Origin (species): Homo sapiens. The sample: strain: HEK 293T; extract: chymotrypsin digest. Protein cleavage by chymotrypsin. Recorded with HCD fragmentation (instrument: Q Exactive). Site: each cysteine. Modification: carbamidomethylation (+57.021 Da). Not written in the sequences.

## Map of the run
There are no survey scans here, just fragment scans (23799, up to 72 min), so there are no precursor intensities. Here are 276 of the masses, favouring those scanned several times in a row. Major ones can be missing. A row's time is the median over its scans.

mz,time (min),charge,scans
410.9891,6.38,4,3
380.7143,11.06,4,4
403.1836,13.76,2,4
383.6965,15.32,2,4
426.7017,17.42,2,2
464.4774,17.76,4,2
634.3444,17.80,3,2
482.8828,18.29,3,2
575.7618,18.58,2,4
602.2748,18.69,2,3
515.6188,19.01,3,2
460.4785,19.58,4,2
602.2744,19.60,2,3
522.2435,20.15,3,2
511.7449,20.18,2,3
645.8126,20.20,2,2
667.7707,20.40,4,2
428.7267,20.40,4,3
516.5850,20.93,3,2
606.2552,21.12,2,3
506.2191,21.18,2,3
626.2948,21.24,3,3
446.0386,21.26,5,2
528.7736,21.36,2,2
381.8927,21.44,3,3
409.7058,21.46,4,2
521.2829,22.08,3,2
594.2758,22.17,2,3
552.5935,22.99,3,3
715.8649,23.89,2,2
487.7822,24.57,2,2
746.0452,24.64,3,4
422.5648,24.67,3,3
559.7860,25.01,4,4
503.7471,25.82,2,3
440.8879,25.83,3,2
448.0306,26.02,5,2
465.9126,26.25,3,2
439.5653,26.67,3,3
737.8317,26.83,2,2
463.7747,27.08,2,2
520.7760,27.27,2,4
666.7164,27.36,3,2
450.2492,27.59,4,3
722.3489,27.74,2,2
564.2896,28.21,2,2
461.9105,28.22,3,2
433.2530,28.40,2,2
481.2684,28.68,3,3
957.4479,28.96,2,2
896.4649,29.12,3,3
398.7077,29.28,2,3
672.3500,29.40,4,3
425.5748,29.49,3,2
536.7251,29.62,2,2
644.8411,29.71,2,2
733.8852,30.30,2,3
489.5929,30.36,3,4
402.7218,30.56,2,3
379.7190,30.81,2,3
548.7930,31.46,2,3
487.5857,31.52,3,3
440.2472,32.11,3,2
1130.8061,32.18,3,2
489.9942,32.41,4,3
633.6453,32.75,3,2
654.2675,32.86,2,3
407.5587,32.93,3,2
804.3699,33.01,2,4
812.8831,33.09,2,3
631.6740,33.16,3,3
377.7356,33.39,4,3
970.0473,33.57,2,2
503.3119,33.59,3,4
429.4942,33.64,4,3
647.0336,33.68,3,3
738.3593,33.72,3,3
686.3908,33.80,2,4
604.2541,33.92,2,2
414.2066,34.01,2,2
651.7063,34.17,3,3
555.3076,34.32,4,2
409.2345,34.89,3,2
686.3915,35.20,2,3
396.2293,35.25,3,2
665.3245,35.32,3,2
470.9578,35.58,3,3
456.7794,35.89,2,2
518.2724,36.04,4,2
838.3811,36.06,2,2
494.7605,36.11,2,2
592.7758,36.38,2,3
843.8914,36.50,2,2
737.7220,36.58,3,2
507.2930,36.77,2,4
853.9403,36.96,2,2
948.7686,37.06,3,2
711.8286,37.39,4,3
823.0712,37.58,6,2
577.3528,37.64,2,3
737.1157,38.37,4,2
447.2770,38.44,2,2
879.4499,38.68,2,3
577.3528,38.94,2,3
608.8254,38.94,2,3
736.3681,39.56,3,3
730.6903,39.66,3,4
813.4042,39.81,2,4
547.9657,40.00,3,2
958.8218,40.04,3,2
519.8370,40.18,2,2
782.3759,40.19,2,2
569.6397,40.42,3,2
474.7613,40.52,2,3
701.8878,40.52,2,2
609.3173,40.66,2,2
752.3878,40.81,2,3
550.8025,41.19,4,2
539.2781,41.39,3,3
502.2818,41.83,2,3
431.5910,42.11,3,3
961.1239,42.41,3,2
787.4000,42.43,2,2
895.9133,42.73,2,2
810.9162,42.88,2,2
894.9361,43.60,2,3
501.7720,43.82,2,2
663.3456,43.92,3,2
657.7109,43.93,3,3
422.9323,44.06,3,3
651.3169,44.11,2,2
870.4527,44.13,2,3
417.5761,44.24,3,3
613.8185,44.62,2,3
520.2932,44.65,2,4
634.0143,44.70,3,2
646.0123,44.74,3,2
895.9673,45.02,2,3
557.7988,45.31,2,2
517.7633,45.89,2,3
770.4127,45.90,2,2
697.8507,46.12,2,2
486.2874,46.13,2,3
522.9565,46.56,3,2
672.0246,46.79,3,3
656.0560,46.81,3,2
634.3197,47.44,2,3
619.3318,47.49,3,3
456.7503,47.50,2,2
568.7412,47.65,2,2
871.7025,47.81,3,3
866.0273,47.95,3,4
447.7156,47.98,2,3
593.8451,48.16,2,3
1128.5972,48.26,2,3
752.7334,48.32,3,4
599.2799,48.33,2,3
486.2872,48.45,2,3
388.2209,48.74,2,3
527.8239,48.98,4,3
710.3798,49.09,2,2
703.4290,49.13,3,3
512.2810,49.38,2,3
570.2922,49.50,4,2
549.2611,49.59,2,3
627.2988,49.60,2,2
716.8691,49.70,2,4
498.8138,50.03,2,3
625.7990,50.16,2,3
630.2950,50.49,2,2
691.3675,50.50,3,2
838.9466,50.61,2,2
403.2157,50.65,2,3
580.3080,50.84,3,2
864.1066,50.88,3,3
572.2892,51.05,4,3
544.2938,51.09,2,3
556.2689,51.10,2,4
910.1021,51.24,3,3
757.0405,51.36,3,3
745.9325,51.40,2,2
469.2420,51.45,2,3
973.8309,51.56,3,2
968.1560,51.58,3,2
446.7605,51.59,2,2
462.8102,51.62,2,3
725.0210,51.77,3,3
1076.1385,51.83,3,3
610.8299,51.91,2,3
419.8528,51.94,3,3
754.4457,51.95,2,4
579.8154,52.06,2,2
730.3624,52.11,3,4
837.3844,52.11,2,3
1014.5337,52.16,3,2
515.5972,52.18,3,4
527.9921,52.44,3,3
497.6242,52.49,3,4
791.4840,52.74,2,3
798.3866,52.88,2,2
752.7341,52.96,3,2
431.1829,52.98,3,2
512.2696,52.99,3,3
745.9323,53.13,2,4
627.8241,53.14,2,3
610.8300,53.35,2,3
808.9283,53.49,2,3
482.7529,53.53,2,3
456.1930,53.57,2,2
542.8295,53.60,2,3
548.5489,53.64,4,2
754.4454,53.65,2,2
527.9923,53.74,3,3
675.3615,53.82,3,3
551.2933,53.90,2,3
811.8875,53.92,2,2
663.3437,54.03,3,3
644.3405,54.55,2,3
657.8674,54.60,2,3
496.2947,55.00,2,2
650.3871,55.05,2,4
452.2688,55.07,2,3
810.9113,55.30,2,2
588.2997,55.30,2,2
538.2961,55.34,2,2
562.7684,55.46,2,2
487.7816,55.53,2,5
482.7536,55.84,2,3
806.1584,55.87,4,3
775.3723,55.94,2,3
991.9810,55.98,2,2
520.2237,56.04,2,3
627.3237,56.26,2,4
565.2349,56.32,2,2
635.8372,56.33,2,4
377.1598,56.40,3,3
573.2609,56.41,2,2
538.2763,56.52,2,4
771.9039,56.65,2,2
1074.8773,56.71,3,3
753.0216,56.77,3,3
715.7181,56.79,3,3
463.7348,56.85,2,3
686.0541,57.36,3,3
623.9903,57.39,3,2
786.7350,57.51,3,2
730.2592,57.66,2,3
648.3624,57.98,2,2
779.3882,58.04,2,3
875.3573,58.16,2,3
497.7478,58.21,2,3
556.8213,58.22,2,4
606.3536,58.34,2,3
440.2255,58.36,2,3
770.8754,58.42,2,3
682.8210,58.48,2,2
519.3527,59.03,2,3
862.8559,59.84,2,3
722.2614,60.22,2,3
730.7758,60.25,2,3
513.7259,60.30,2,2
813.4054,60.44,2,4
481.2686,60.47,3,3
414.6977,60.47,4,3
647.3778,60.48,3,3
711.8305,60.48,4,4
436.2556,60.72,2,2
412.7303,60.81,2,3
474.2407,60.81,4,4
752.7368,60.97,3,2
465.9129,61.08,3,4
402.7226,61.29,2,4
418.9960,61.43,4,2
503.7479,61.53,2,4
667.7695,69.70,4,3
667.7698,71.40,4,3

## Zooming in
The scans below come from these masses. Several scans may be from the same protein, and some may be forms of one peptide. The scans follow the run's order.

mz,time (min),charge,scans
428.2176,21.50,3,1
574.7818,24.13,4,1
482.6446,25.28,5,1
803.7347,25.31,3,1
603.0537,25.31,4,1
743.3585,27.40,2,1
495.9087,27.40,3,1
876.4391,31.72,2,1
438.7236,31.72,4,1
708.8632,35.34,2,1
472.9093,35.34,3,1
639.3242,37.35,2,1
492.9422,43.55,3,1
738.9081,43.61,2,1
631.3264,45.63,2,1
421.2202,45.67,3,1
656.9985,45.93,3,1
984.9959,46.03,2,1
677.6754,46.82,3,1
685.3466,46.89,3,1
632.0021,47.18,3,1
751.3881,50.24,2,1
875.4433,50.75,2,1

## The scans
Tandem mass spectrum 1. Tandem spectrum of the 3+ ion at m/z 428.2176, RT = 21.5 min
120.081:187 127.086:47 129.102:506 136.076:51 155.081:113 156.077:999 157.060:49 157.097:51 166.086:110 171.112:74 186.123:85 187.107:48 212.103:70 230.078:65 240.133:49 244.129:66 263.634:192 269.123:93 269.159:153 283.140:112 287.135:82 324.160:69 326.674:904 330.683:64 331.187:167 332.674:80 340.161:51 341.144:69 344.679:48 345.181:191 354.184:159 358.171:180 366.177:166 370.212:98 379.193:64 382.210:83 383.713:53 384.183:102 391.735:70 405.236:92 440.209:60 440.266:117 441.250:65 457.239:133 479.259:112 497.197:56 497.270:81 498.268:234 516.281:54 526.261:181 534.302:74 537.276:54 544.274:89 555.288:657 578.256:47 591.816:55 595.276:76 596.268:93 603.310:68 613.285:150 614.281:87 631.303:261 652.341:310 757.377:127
Fragment matches:
int. PG-28 127.086
int. PG 155.081
y1 156.077
int. VS 187.107
int. PGG 212.103
int. DN 230.078
b2 244.129
b5-18^2 263.634
y2 269.159
int. PGGA 283.140
int. GGAT 287.135
y7^2 326.674
b3-18 340.161
b3-17 341.144
b3 358.171
y3 370.212
b8-18^2 384.183
b4-17 440.209
y4 441.250
b4 457.239
int. PGGATI 497.270
y5 498.268
a5 516.281
b5-18 526.261
y6-18 537.276
b5 544.274
y6 555.288
a6 603.310
b6-17 614.281
b6 631.303
y7 652.341
Peptide: KDNVSSPGGATIH
Match probability: 99%
Protein: Pyrroline-5-carboxylate reductase 1, mitochondrial (PYCR1, P32322)

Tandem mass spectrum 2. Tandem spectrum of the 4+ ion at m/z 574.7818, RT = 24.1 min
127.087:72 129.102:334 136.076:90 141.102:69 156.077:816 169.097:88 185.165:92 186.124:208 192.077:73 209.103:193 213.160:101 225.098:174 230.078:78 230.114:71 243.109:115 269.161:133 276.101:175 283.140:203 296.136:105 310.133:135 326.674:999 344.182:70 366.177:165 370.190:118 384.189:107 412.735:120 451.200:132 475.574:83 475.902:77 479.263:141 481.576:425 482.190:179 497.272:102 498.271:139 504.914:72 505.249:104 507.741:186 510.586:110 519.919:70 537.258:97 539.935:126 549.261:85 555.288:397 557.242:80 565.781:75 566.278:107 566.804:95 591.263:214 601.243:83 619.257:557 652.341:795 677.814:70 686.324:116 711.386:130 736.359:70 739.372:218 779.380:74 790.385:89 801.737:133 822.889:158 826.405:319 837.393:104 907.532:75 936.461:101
Relative to scan 1, the neutral mass is about 1013.47 Da heavier. The peaks in common include scan 1's y1, y2, y5, y6, y7 and y7^2.
Fragment matches:
y1 156.077
b2 225.098
int. DN 230.078
int. GAT 230.114
y2 269.161
int. PGQ 283.140
b5^2 310.133
y7^2 326.674
y8^2 370.190
int. PGGAT 384.189
b8^2 451.200
int. PGGATI 497.272
y5 498.271
b9^2 507.741
b14^3 519.919
y6 555.288
a5 591.263
b5-18 601.243
b5 619.257
y7 652.341
b12-17^2 677.814
b12^2 686.324
y8 739.372
b14^2 779.380
b15^2 822.889
y9 826.405
Peptide: HSEQHPGQLKDNVSSPGGATIH
Match probability: 99%
Protein: Pyrroline-5-carboxylate reductase 1, mitochondrial (PYCR1, P32322)

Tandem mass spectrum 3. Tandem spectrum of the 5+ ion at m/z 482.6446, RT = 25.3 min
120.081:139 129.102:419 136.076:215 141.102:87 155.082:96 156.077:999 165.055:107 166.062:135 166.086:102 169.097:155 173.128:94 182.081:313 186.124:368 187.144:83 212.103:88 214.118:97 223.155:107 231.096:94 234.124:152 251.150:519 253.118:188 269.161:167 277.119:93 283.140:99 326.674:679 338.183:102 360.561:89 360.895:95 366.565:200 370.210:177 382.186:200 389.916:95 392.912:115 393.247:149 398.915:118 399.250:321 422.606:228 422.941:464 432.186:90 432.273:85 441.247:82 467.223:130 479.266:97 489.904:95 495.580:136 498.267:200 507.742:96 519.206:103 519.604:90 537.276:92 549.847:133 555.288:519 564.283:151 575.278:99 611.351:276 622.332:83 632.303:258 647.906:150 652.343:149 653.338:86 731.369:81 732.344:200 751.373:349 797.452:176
Against scan 2, the neutral mass is about 113.09 Da heavier. Shared peaks include that scan's y1, y2, y5, y6, y7 and y7^2. Moved by the same mass, divided by the ion's charge: that scan's b2 to 338.183 (b3 here), b5 to 732.344 (b6 here), b8^2 to 507.742 (b9^2 here), b9^2 to 564.283 (b10^2 here).
Fragment matches:
y1 156.077
int. PGG 212.103
a2 223.155
b2 251.150
y2 269.161
int. PGQ 283.140
y7^2 326.674
b3 338.183
y3 370.210
y4 441.247
b4 467.223
b13^3 495.580
y5 498.267
b9^2 507.742
y6-18 537.276
y6 555.288
b10^2 564.283
y7 652.343
b6 732.344
Peptide: LHSEQHPGQLKDNVSSPGGATIH
Match probability: 99%
Protein: Pyrroline-5-carboxylate reductase 1, mitochondrial (PYCR1, P32322)

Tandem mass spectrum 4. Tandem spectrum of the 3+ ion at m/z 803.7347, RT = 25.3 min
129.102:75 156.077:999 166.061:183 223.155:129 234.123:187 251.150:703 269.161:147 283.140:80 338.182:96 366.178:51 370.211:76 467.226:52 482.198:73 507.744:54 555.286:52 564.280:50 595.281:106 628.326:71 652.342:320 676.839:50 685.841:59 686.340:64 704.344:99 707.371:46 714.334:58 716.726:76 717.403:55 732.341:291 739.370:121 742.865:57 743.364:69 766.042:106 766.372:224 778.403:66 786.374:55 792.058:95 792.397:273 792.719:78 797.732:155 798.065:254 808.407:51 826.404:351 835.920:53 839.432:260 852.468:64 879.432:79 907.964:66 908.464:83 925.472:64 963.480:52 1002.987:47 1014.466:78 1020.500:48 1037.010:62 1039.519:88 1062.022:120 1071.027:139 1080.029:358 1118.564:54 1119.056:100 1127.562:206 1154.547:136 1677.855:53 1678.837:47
Same neutral mass as scan 3, in a different charge state and at about the same time. The peaks in common include that scan's b6, b9^2, b10^2, y1, y2, y3, y6 and y7.
Fragment matches:
y1 156.077
a2 223.155
b2 251.150
y2 269.161
int. PGQ 283.140
b3 338.182
y3 370.211
b4 467.226
int. HSEQ 482.198
b9^2 507.744
y6 555.286
b10^2 564.280
b5 595.281
b11^2 628.326
y7 652.342
b12-18^2 676.839
b12^2 685.841
b12^2+i 686.340
a6 704.344
b6-18 714.334
b6 732.341
y8 739.370
b13^2 742.865
b13^2+i 743.364
y22^3 766.042
y22^3+i 766.372
b14^2 792.397
precursor-18^3 797.732
precursor-17^3 798.065
y9-18 808.407
y9 826.404
b15^2 835.920
y17^2 839.432
b16^2 879.432
y18^2 907.964
y18^2+i 908.464
y10 925.472
y19-17^2 963.480
b9 1014.466
b20^2 1020.500
y11 1039.519
b21-18^2 1062.022
b21^2 1071.027
y21^2 1080.029
b22-18^2 1118.564
b22-17^2 1119.056
b10 1127.562
y12 1154.547
y17 1677.855
Peptide: LHSEQHPGQLKDNVSSPGGATIH
Match probability: 99%
Protein: Pyrroline-5-carboxylate reductase 1, mitochondrial (PYCR1, P32322)

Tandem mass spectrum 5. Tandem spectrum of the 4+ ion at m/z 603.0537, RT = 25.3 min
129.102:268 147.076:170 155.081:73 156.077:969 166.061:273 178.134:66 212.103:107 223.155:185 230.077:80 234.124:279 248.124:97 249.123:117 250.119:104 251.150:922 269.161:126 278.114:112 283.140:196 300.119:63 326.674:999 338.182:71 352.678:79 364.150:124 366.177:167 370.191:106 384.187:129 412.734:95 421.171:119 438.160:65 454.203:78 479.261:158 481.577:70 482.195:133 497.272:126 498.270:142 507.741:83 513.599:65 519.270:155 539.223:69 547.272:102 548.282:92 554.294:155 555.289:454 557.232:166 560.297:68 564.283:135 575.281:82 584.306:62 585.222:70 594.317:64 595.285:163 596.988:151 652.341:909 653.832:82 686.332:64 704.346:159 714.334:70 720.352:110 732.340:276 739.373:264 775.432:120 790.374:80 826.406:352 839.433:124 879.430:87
The same neutral mass as scan 3, at another charge and at about the same time. The peaks in common include scan 3's b9^2, b10^2, y1, y2, y5, y6, y7 and y7^2.
Fragment matches:
int. PG 155.081
y1 156.077
int. PGG 212.103
a2 223.155
int. DN 230.077
b2 251.150
y2 269.161
int. PGQ 283.140
y7^2 326.674
b3 338.182
y8^2 370.191
int. PGGAT 384.187
int. PGGATI 497.272
y5 498.270
b9^2 507.741
y6 555.289
b10^2 564.283
b5 595.285
y7 652.341
a6 704.346
b6-18 714.334
y21^3 720.352
b6 732.340
y8 739.373
y9 826.406
y17^2 839.433
b16^2 879.430
Peptide: LHSEQHPGQLKDNVSSPGGATIH
Match probability: 99%
Protein: Pyrroline-5-carboxylate reductase 1, mitochondrial (PYCR1, P32322)

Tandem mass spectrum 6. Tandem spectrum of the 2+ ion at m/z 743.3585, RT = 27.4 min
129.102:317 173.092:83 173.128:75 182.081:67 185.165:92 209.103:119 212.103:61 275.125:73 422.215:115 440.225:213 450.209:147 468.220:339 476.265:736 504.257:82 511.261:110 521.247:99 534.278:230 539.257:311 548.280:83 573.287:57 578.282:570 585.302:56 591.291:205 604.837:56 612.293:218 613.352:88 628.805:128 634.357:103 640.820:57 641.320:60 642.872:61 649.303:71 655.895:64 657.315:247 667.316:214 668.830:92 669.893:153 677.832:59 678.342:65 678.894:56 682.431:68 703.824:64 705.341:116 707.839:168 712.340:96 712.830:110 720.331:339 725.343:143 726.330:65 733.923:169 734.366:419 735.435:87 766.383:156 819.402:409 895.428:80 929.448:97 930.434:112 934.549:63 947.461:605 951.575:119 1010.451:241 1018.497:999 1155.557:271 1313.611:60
Fragment matches:
b2 173.092
int. HA 209.103
b3-18 212.103
a5 440.225
b5-18 450.209
b5 468.220
y4 476.265
a6 511.261
b6-18 521.247
b6 539.257
y10^2 578.282
y5 591.291
b12^2 612.293
y11^2 628.805
b7-18 649.303
y12^2 657.315
b7 667.316
b13^2 668.830
y13^2 707.839
y6 720.331
b8 766.383
y7 819.402
b9 895.428
y8-18 929.448
y8-17 930.434
y8 947.461
b10 1010.451
y9 1018.497
y10 1155.557
Peptide: ATGTHAQVEDGRLM
Match probability: 99%
Protein: Pyrroline-5-carboxylate reductase 1, mitochondrial (PYCR1, P32322)

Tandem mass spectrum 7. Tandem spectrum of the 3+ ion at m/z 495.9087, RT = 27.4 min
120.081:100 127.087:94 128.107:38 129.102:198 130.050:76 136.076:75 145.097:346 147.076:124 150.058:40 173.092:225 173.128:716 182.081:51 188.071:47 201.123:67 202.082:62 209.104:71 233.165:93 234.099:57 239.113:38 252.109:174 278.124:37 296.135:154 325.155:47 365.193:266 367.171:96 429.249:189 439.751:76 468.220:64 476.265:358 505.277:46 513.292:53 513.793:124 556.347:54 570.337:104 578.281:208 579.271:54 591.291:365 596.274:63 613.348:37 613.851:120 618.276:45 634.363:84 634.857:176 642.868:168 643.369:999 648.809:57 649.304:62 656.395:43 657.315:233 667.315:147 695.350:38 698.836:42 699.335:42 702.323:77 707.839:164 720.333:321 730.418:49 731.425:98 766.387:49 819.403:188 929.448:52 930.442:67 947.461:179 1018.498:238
The same neutral mass as scan 6, at another charge and at about the same time. The peaks in common include that scan's y5, y6, y7, y8, y9, y10^2, y12^2 and y13^2.
Fragment matches:
a2 145.097
y1 150.058
b2 173.092
int. HA 209.104
int. TH 239.113
int. GTH-18 278.124
int. GTH 296.135
b7-18^2 325.155
int. GTHA 367.171
b5 468.220
y4 476.265
y10^2 578.281
y5 591.291
y12-17^2 648.809
b7-18 649.304
y12^2 657.315
b7 667.315
y13-18^2 698.836
y13-18^2+i 699.335
y6-18 702.323
y13^2 707.839
y6 720.333
b8 766.387
y7 819.403
y8-18 929.448
y8-17 930.442
y8 947.461
y9 1018.498
Peptide: ATGTHAQVEDGRLM
Match probability: 99%
Protein: Pyrroline-5-carboxylate reductase 1, mitochondrial (PYCR1, P32322)

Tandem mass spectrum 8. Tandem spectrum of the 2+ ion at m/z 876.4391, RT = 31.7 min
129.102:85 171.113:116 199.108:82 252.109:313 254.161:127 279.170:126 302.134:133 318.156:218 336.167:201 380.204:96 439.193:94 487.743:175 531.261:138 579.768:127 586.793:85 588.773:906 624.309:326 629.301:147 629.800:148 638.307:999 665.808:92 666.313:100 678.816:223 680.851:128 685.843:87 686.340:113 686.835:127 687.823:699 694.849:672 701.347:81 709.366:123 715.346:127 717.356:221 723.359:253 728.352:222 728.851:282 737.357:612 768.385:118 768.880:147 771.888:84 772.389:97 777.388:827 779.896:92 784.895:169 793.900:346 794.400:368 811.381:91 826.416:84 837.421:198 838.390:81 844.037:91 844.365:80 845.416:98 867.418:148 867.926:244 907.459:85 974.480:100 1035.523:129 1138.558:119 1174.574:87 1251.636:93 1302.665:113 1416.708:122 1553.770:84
Fragment matches:
a2 171.113
b2 199.108
int. HN 252.109
y2 279.170
int. SDV 302.134
b3-18 318.156
b3 336.167
int. HNK 380.204
int. HSDV 439.193
b10^2 586.793
b12-18^2 678.816
b12^2 687.823
y6 717.356
b13-18^2 728.352
b13-17^2 728.851
b13^2 737.357
y13-18^2 768.385
y13-17^2 768.880
y13^2 777.388
b14-18^2 784.895
b14^2 793.900
b14^2+i 794.400
y7 845.416
precursor-17^2 867.926
b8 907.459
b9 1035.523
y10 1174.574
y11 1302.665
y12 1416.708
y13 1553.770
Peptide: TPHNKETVQHSDVLF
Match probability: 99%
Protein: Pyrroline-5-carboxylate reductase 1, mitochondrial (PYCR1, P32322)

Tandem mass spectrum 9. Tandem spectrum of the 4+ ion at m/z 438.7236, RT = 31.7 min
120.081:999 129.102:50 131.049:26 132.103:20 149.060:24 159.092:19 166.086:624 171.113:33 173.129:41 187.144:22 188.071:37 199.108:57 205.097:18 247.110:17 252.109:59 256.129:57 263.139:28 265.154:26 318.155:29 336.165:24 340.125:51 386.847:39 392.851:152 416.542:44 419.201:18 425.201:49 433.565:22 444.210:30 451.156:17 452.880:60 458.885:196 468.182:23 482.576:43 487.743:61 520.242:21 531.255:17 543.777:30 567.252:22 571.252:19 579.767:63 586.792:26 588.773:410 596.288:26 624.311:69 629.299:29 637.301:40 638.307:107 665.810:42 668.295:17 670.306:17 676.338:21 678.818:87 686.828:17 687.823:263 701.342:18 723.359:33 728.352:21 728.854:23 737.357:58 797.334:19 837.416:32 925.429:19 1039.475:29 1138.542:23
The same neutral mass as scan 8, at another charge and at about the same time. Recurring here: that scan's b2, b3, b10^2, b12^2 and b13^2.
Fragment matches:
Imm-F 120.081
y1 166.086
a2 171.113
b2 199.108
int. HN 252.109
b3-18 318.155
b3 336.165
int. HSD 340.125
b12^3 458.885
int. QHSD 468.182
b10^2 586.792
b12-18^2 678.818
b12^2 687.823
b13-18^2 728.352
b13-18^2+i 728.854
b13^2 737.357
Peptide: TPHNKETVQHSDVLF
Match probability: 90%
Protein: Pyrroline-5-carboxylate reductase 1, mitochondrial (PYCR1, P32322)

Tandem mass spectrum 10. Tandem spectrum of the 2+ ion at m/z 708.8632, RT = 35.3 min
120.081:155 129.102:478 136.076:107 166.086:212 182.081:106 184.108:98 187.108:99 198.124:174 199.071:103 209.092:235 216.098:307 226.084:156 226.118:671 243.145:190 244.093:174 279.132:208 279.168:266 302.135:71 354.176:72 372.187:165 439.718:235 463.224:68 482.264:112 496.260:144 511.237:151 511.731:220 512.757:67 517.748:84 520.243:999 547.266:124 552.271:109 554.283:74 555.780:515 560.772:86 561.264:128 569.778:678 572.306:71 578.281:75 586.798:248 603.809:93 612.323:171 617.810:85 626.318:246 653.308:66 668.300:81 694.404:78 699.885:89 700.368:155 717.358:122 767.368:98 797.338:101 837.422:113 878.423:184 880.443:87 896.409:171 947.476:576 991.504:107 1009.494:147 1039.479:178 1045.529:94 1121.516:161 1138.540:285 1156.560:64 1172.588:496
Relative to scan 8, this peptide measures about 335.15 Da lighter. The peaks in common include that scan's y2 and y6. Moved by the same mass, divided by the ion's charge: scan 8's b8 to 572.306 (b5 here), b9 to 700.368 (b6 here), b12^2 to 520.243 (b9^2 here), b13^2 to 569.778 (b10^2 here), b14^2 to 626.318 (b11^2 here).
Fragment matches:
Imm-F 120.081
y1 166.086
b2-17 226.118
b2 243.145
y2 279.168
int. SDV 302.135
b3-18 354.176
b3 372.187
b9-18^2 511.237
b9-17^2 511.731
b9^2 520.243
b10-18^2 560.772
b10-17^2 561.264
b10^2 569.778
b5 572.306
b11-17^2 617.810
b11^2 626.318
b6 700.368
y6 717.358
b7 837.422
b9 1039.479
y9 1045.529
b10-17 1121.516
b10 1138.540
y10-18 1156.560
Peptide: NKETVQHSDVLF
Match probability: 90%
Protein: Pyrroline-5-carboxylate reductase 1, mitochondrial (PYCR1, P32322)

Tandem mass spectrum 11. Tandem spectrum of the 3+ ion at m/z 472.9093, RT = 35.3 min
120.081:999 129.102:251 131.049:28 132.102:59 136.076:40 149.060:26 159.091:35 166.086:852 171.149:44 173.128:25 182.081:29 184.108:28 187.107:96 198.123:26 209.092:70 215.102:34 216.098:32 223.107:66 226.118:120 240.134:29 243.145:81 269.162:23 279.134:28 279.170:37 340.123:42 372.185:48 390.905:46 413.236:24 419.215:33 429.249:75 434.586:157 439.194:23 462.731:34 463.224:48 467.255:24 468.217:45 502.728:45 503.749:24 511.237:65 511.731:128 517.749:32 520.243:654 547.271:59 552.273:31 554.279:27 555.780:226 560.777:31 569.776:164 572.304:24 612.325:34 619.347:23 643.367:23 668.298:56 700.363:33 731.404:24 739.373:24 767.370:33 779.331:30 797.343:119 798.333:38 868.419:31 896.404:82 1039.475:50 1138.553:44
Same neutral mass as scan 10, in a different charge state and at about the same time. Shared peaks include scan 10's b5, b6, b9, b9^2, b10, b10^2, y1 and y2.
Fragment matches:
Imm-F 120.081
y1 166.086
int. DV-28 187.107
int. DV 215.102
b2-17 226.118
b2 243.145
y2 279.170
int. HSD 340.123
b3 372.185
b7^2 419.215
int. HSDV 439.194
b8^2 462.731
b9-18^2 511.237
b9-17^2 511.731
b9^2 520.243
b10-18^2 560.777
b10^2 569.776
b5 572.304
b6 700.363
b9 1039.475
b10 1138.553
Peptide: NKETVQHSDVLF
Match probability: 99%
Protein: Pyrroline-5-carboxylate reductase 1, mitochondrial (PYCR1, P32322)

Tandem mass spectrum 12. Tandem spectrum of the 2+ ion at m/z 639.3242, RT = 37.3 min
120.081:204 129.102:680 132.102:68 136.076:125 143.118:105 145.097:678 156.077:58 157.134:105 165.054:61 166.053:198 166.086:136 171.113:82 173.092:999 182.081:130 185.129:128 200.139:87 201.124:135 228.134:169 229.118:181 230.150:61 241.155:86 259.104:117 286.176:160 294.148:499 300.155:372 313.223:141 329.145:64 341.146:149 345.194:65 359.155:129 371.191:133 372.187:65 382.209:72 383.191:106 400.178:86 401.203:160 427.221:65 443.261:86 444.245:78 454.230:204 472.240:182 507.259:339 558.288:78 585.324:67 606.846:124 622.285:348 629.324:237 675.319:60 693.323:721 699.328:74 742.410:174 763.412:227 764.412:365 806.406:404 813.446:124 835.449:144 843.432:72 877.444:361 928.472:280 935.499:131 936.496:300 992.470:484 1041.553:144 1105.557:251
Fragment matches:
a2 145.097
int. AL-28 157.134
y1 166.053
b2 173.092
int. AL 185.129
int. LD-28 201.124
int. LD 229.118
y2-64 230.150
b3 286.176
y2 294.148
int. ALD 300.155
int. DGGV 329.145
int. ALDA 371.191
b4-18 383.191
b4 401.203
y5-64 443.261
a5 444.245
b5-18 454.230
b5 472.240
y5 507.259
y6-64 558.288
b6 585.324
y6 622.285
y7-64 629.324
y7-18 675.319
y7 693.323
y8-64 742.410
y8 806.406
y9-64 813.446
y9 877.444
y10-64 928.472
y10 992.470
y11-64 1041.553
y11 1105.557
Peptide: TALDALADGGVKM[Oxidation]
Match probability: 99%
Protein: Pyrroline-5-carboxylate reductase 1, mitochondrial (PYCR1, P32322)

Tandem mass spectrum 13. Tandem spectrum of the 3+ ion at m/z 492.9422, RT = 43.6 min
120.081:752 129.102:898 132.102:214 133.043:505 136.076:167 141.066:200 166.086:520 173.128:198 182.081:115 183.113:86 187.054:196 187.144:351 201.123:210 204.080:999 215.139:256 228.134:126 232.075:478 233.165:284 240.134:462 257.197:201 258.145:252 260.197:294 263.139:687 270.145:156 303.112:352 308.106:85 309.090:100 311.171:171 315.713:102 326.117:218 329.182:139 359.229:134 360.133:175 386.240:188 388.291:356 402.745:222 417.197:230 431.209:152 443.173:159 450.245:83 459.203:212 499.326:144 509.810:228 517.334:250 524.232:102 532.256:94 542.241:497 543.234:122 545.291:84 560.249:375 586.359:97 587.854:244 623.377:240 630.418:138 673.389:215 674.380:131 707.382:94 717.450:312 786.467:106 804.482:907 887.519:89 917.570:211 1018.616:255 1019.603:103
Fragment matches:
y1 132.102
a1 133.043
int. VT-28 173.128
int. VT-18 183.113
int. TI-28 187.144
int. VT 201.123
a2 204.080
int. TI 215.139
int. AGV 228.134
b2 232.075
int. EK-18 240.134
int. KK 257.197
int. EK 258.145
y2 260.197
b3 303.112
y5^2 315.713
int. AGVT 329.182
y6^2 359.229
b4 360.133
int. EKK 386.240
y3 388.291
y7^2 402.745
int. SSIE 417.197
a5 431.209
b5 459.203
y4-18 499.326
y9^2 509.810
y4 517.334
a6 532.256
b6-18 542.241
b6 560.249
y11^2 587.854
y12^2 623.377
y5 630.418
y6 717.450
y7-18 786.467
y7 804.482
y8 917.570
y9 1018.616
Peptide: CAAGVTISSIEKKL
Match probability: 99%
Protein: Pyrroline-5-carboxylate reductase 1, mitochondrial (PYCR1, P32322)

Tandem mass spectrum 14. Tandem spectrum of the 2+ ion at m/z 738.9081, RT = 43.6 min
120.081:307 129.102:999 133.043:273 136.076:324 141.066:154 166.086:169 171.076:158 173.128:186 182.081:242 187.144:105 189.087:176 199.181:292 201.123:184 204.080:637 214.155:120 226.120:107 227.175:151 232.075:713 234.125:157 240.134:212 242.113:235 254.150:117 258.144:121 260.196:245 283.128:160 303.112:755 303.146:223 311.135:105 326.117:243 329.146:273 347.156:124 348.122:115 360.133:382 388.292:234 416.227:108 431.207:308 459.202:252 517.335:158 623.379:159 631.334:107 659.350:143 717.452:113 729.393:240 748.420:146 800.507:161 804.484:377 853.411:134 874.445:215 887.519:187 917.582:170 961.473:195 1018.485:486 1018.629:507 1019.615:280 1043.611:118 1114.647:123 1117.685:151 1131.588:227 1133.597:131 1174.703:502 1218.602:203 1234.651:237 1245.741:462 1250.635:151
The same neutral mass as scan 13, in a different charge state and at about the same time. The peaks in common include scan 13's b4, b5, y2, y3, y4, y6, y7 and y12^2.
Fragment matches:
a1 133.043
a2 204.080
b2 232.075
int. GVT-18 240.134
int. GVT 258.144
y2 260.196
b3 303.112
b4 360.133
y3 388.292
a5 431.207
b5 459.202
y4 517.335
y12^2 623.379
y6 717.452
y7 804.484
y10 1117.685
y11 1174.703
y12 1245.741
Peptide: CAAGVTISSIEKKL
Match probability: 99%
Protein: Pyrroline-5-carboxylate reductase 1, mitochondrial (PYCR1, P32322)

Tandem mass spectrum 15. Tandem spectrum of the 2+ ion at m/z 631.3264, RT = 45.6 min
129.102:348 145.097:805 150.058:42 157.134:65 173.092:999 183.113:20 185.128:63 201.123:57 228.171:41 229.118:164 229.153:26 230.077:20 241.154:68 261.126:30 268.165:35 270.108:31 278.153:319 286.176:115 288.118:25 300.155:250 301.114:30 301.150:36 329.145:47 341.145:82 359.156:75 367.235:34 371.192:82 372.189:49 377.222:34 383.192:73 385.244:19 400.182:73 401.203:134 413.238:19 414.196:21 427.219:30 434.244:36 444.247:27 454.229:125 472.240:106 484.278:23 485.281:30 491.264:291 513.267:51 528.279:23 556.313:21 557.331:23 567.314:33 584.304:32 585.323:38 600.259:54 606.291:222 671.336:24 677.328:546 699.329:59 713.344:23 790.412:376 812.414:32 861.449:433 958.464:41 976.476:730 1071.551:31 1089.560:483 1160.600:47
Compared with scan 12, this peptide measures about 16.00 Da lighter. Shared peaks include that scan's b2, b3, b4, b5 and b6. Moved by the same mass: that scan's y1 to 150.058, y2 to 278.153, y5 to 491.264, y6 to 606.291, y7 to 677.328.
Fragment matches:
a2 145.097
y1 150.058
int. AL-28 157.134
b2 173.092
int. AL 185.128
int. LD-28 201.123
int. VK 228.171
int. LD 229.118
int. DGG 230.077
y2-17 261.126
b3-18 268.165
y2 278.153
b3 286.176
int. ALD 300.155
int. ADGG 301.114
int. DGGV 329.145
int. ALDA 371.192
y3 377.222
b4-18 383.192
b4 401.203
int. LDAL 413.238
y4 434.244
a5 444.247
b5-18 454.229
b5 472.240
y5 491.264
a6 557.331
b6-18 567.314
b6 585.323
y6 606.291
y7 677.328
y8 790.412
y9 861.449
y10-18 958.464
y10 976.476
y11-18 1071.551
y11 1089.560
y12 1160.600
Peptide: TALDALADGGVKM
Match probability: 99%
Protein: Pyrroline-5-carboxylate reductase 1, mitochondrial (PYCR1, P32322)

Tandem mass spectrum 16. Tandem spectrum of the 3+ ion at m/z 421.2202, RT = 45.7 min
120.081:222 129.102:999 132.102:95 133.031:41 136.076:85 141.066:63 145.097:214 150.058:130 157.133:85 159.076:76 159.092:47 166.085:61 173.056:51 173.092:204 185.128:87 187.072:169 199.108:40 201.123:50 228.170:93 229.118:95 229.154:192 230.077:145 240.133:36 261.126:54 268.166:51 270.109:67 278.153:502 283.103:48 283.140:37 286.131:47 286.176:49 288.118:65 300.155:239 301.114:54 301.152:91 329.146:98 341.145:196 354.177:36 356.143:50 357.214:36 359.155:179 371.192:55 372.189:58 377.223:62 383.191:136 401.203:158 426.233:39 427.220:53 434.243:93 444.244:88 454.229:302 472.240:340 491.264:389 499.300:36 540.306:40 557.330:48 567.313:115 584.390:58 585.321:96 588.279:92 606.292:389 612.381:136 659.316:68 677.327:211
Same neutral mass as scan 15, in a different charge state and at about the same time. Recurring here: scan 15's b6, y1, y2, y3, y4, y5, y6 and y7.
Fragment matches:
a2 145.097
y1 150.058
int. AL-28 157.133
int. DA-28 159.076
int. DG 173.056
b2 173.092
int. AL 185.128
int. DA 187.072
int. LD-28 201.123
int. VK 228.170
int. LD 229.118
int. DGG 230.077
y2-17 261.126
b3-18 268.166
y2 278.153
b3 286.176
int. ALD 300.155
int. ADGG 301.114
int. DGGV 329.146
int. ALDA 371.192
y3 377.223
b4-18 383.191
b4 401.203
y4 434.243
a5 444.244
b5-18 454.229
b5 472.240
y5 491.264
a6 557.330
b6-18 567.313
b6 585.321
y6-18 588.279
y6 606.292
y7-18 659.316
y7 677.327
Peptide: TALDALADGGVKM
Match probability: 99%
Protein: Pyrroline-5-carboxylate reductase 1, mitochondrial (PYCR1, P32322)

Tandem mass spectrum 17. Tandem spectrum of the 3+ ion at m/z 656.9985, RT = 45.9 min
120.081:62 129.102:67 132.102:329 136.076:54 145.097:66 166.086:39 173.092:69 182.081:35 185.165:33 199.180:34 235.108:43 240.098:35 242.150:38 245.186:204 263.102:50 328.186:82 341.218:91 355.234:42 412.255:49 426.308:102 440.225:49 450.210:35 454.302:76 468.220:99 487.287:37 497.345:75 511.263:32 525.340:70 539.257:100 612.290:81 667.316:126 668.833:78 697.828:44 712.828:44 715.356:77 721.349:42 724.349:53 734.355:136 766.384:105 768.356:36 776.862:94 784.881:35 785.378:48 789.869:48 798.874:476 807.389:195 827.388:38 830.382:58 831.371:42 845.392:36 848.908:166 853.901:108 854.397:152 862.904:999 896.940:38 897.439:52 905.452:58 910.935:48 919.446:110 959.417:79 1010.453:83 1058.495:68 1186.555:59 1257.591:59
Relative to scan 7, the neutral mass is about 483.27 Da heavier. Shared peaks include that scan's b2, b5, b7 and b8.
Fragment matches:
y1 132.102
a2 145.097
b2 173.092
int. QL 242.150
y2 245.186
y3-18 355.234
a5 440.225
b5-18 450.210
b5 468.220
a6 511.263
b6 539.257
b12^2 612.290
b7 667.316
b13^2 668.833
b14^2 734.355
b8 766.384
b15-18^2 789.869
b15^2 798.874
b16-18^2 853.901
b16-17^2 854.397
b16^2 862.904
b17-17^2 910.935
b17^2 919.446
b10 1010.453
Peptide: ATGTHAQVEDGRLMEQLL
Match probability: 99%
Protein: Pyrroline-5-carboxylate reductase 1, mitochondrial (PYCR1, P32322)

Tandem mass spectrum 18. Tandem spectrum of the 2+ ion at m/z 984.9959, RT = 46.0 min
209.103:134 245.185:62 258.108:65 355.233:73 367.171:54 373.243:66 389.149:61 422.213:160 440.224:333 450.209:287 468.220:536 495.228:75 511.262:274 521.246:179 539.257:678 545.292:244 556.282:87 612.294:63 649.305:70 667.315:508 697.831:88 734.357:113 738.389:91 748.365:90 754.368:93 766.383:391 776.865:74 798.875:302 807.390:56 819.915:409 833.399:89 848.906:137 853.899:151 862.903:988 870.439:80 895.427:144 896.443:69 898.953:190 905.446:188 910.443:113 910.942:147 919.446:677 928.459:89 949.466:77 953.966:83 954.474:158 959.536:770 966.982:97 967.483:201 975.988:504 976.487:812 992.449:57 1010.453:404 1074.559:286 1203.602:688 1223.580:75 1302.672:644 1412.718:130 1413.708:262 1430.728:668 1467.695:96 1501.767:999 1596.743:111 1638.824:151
The same neutral mass as scan 17, in a different charge state and at about the same time. Recurring here: scan 17's b8, b10, b12^2, b14^2, b15^2, b16^2, b17^2 and y2.
Fragment matches:
int. HA 209.103
y2 245.185
int. EQ 258.108
y3-18 355.233
int. GTHA 367.171
y3 373.243
int. MEQ 389.149
a5 440.224
b5-18 450.209
b5 468.220
a6 511.262
b6-18 521.246
b6 539.257
b12^2 612.294
b7-18 649.305
b7 667.315
b14^2 734.357
a8 738.389
b8 766.383
b15^2 798.875
y14^2 819.915
b16-18^2 853.899
b16^2 862.903
y15^2 870.439
b9 895.427
y16^2 898.953
b17-18^2 910.443
b17-18^2+i 910.942
b17^2 919.446
y17^2 949.466
y8 959.536
precursor-18^2 975.988
precursor-17^2 976.487
b10-18 992.449
b10 1010.453
y9 1074.559
y10 1203.602
b12 1223.580
y11 1302.672
y12-18 1412.718
y12-17 1413.708
y12 1430.728
b14 1467.695
y13 1501.767
b15 1596.743
y14 1638.824
Peptide: ATGTHAQVEDGRLMEQLL
Match probability: 99%
Protein: Pyrroline-5-carboxylate reductase 1, mitochondrial (PYCR1, P32322)

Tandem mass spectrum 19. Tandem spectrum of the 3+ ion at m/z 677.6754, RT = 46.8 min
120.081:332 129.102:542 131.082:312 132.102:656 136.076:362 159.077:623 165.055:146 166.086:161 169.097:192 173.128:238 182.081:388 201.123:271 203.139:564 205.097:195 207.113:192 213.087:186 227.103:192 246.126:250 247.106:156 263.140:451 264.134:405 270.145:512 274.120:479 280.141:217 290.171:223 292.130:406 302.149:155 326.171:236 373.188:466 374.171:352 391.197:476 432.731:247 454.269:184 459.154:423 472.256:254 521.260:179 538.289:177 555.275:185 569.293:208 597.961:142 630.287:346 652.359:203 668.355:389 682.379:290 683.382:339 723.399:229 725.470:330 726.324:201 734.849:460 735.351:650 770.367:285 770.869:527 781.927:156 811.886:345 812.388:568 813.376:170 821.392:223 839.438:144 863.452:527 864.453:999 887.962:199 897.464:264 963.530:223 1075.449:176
Fragment matches:
y1 132.102
y2 203.139
b3 280.141
y3 290.171
int. PDMD 459.154
b11^2 555.275
b6 652.359
b7 723.399
b14^2 734.849
b14^2+i 735.351
b15^2 770.367
b15^2+i 770.869
b16-18^2 811.886
b16-17^2 812.388
b9 897.464
Peptide: AAHKIMASSPDMDLATVSAL via the M+2 peak
Match probability: 99%
Protein: Pyrroline-5-carboxylate reductase 1, mitochondrial (PYCR1, P32322)

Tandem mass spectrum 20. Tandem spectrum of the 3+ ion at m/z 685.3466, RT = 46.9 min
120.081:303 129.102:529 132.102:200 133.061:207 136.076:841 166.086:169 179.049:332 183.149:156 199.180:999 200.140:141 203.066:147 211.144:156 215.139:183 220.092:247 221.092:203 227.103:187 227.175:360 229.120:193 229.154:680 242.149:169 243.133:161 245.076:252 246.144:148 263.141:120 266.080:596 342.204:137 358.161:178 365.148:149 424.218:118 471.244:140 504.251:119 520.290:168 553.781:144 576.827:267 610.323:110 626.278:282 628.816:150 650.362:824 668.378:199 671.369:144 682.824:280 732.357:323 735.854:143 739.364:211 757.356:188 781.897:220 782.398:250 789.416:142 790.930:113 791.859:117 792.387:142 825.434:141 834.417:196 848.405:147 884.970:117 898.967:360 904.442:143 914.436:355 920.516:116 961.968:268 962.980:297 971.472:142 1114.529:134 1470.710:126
Fragment matches:
y1 179.049
a2 199.180
b2 227.175
int. IGA 242.149
y2 266.080
b3 342.204
int. LDE 358.161
y3 365.148
b4 471.244
y13^2 735.854
b13^2 739.364
y14^2 792.387
y15-17^2 848.405
y16^2 914.436
y17-18^2 961.968
y9 1114.529
y13 1470.710
Peptide: ILDEIGADIEDRHIVVSC
Match probability: 99%
Protein: Pyrroline-5-carboxylate reductase 1, mitochondrial (PYCR1, P32322)

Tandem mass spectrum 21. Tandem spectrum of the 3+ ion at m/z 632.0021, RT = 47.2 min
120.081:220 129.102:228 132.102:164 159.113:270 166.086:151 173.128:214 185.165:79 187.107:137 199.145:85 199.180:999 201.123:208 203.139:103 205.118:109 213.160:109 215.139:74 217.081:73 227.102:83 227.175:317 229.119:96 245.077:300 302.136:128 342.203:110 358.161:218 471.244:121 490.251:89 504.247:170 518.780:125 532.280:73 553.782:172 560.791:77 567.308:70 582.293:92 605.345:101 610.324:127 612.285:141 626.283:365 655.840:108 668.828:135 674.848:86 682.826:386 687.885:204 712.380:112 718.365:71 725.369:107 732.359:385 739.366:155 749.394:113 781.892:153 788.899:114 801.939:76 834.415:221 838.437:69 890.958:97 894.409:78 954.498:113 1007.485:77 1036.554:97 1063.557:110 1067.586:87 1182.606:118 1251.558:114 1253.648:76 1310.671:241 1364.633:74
Against scan 20, this peptide measures about 160.03 Da lighter. Shared peaks include that scan's b2, b3, b4 and b13^2. Moved by the same mass, divided by the ion's charge: that scan's y3 to 205.118 (y2 here), y9 to 954.498 (y8 here), y13 to 1310.671 (y12 here), y13^2 to 655.840 (y12^2 here), y16^2 to 834.415 (y15^2 here).
Fragment matches:
y2-18 187.107
a2 199.180
y2 205.118
b2 227.175
b3 342.203
int. LDE 358.161
b4 471.244
y12^2 655.840
b7 712.380
b13^2 739.366
y15^2 834.415
y16^2 890.958
y8 954.498
y9 1067.586
y10 1182.606
y11 1253.648
y12 1310.671
Peptide: ILDEIGADIEDRHIVVS
Match probability: 99%
Protein: Pyrroline-5-carboxylate reductase 1, mitochondrial (PYCR1, P32322)

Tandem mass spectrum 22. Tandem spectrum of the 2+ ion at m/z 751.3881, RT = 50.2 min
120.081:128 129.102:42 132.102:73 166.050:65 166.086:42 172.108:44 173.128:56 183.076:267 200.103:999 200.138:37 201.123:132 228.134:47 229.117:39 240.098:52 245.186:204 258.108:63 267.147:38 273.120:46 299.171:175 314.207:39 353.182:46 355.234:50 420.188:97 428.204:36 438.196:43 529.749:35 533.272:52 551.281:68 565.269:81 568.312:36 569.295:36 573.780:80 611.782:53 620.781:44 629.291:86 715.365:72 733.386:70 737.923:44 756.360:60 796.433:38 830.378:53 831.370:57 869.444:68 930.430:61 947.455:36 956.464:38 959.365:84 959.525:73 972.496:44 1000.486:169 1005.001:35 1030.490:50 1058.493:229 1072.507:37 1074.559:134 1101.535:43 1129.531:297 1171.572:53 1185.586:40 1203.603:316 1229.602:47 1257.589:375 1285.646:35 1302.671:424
Compared with scan 17, this peptide measures about 467.21 Da lighter. The peaks in common include scan 17's y1 and y2. Shifted by that mass, divided by the ion's charge: scan 17's b7 to 200.103 (b2 here), b8 to 299.171 (b3 here), b15^2 to 565.269 (b10^2 here).
Fragment matches:
y1 132.102
a2 172.108
b2-17 183.076
b2 200.103
int. QV-28 200.138
int. VE-28 201.123
int. QV 228.134
int. VE 229.117
int. EQ-18 240.098
y2 245.186
int. EQ 258.108
b3 299.171
y3-18 355.234
b10^2 565.269
b11-17^2 620.781
b7 756.360
b8 869.444
y8 959.525
a9 972.496
b9 1000.486
y9 1074.559
a10 1101.535
b10 1129.531
y10-18 1185.586
y10 1203.603
a11 1229.602
b11 1257.589
y11-17 1285.646
y11 1302.671
Peptide: AQVEDGRLMEQLL
Match probability: 99%
Protein: Pyrroline-5-carboxylate reductase 1, mitochondrial (PYCR1, P32322)

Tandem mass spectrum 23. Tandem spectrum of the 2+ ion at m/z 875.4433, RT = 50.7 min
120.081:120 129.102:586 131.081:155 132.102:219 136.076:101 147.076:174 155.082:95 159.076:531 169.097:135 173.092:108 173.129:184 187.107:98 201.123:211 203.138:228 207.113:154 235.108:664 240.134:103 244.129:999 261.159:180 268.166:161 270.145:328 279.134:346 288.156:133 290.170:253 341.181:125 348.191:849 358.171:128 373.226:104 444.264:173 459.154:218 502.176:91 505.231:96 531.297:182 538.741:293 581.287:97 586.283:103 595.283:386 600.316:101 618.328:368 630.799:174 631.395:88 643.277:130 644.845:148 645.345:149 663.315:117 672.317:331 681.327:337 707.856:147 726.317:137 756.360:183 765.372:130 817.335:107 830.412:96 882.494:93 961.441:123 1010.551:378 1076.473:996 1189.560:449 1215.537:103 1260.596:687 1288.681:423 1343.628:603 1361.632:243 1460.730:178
Fragment matches:
int. AS-28 131.081
y1 132.102
int. AT-18 155.082
int. AS 159.076
int. VS-18 169.097
int. AT 173.092
int. TV-28 173.129
int. VS 187.107
int. TV 201.123
y2 203.138
int. TVS-18 270.145
int. TVS 288.156
y3 290.170
b3 373.226
b4 444.264
int. PDMD 459.154
b5 531.297
b10^2 538.741
b11-18^2 586.283
b11^2 595.283
b6-18 600.316
b6 618.328
b12^2 630.799
int. PDMDLA 643.277
b13-18^2 672.317
b13^2 681.327
b15-18^2 765.372
b8 830.412
b9 961.441
b10 1076.473
b11 1189.560
b12 1260.596
b13-18 1343.628
b13 1361.632
Peptide: KIMASSPDMDLATVSAL
Match probability: 99%
Protein: Pyrroline-5-carboxylate reductase 1, mitochondrial (PYCR1, P32322)

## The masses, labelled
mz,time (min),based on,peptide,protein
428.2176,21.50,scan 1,KDNVSSPGGATIH,PYCR1
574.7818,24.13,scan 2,HSEQHPGQLKDNVSSPGGATIH,PYCR1
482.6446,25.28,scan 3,LHSEQHPGQLKDNVSSPGGATIH,PYCR1
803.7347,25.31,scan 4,LHSEQHPGQLKDNVSSPGGATIH,PYCR1
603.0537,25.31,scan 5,LHSEQHPGQLKDNVSSPGGATIH,PYCR1
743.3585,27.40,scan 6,ATGTHAQVEDGRLM,PYCR1
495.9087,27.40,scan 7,ATGTHAQVEDGRLM,PYCR1
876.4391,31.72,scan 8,TPHNKETVQHSDVLF,PYCR1
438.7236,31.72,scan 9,TPHNKETVQHSDVLF,PYCR1
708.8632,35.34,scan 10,NKETVQHSDVLF,PYCR1
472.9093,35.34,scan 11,NKETVQHSDVLF,PYCR1
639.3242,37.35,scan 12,TALDALADGGVKM[Oxidation],PYCR1
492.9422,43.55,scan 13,CAAGVTISSIEKKL,PYCR1
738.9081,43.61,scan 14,CAAGVTISSIEKKL,PYCR1
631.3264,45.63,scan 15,TALDALADGGVKM,PYCR1
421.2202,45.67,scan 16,TALDALADGGVKM,PYCR1
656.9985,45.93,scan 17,ATGTHAQVEDGRLMEQLL,PYCR1
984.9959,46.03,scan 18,ATGTHAQVEDGRLMEQLL,PYCR1
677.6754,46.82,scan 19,AAHKIMASSPDMDLATVSAL via the M+2 peak,PYCR1
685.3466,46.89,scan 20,ILDEIGADIEDRHIVVSC,PYCR1
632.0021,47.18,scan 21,ILDEIGADIEDRHIVVS,PYCR1
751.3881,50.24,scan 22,AQVEDGRLMEQLL,PYCR1
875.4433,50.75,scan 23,KIMASSPDMDLATVSAL,PYCR1

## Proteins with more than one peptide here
- Scans 1, 2, 3, 4, 5, 6, 7, 8, 9, 10, 11, 12, 13, 14, 15, 16, 17, 18, 19, 20, 21, 22 and 23: 14 peptides of Pyrroline-5-carboxylate reductase 1, mitochondrial (PYCR1, P32322). These scans cover residues 26-45, 53-67, 78-108, 136-153, 183-195 and 218-240 of its 319 residues.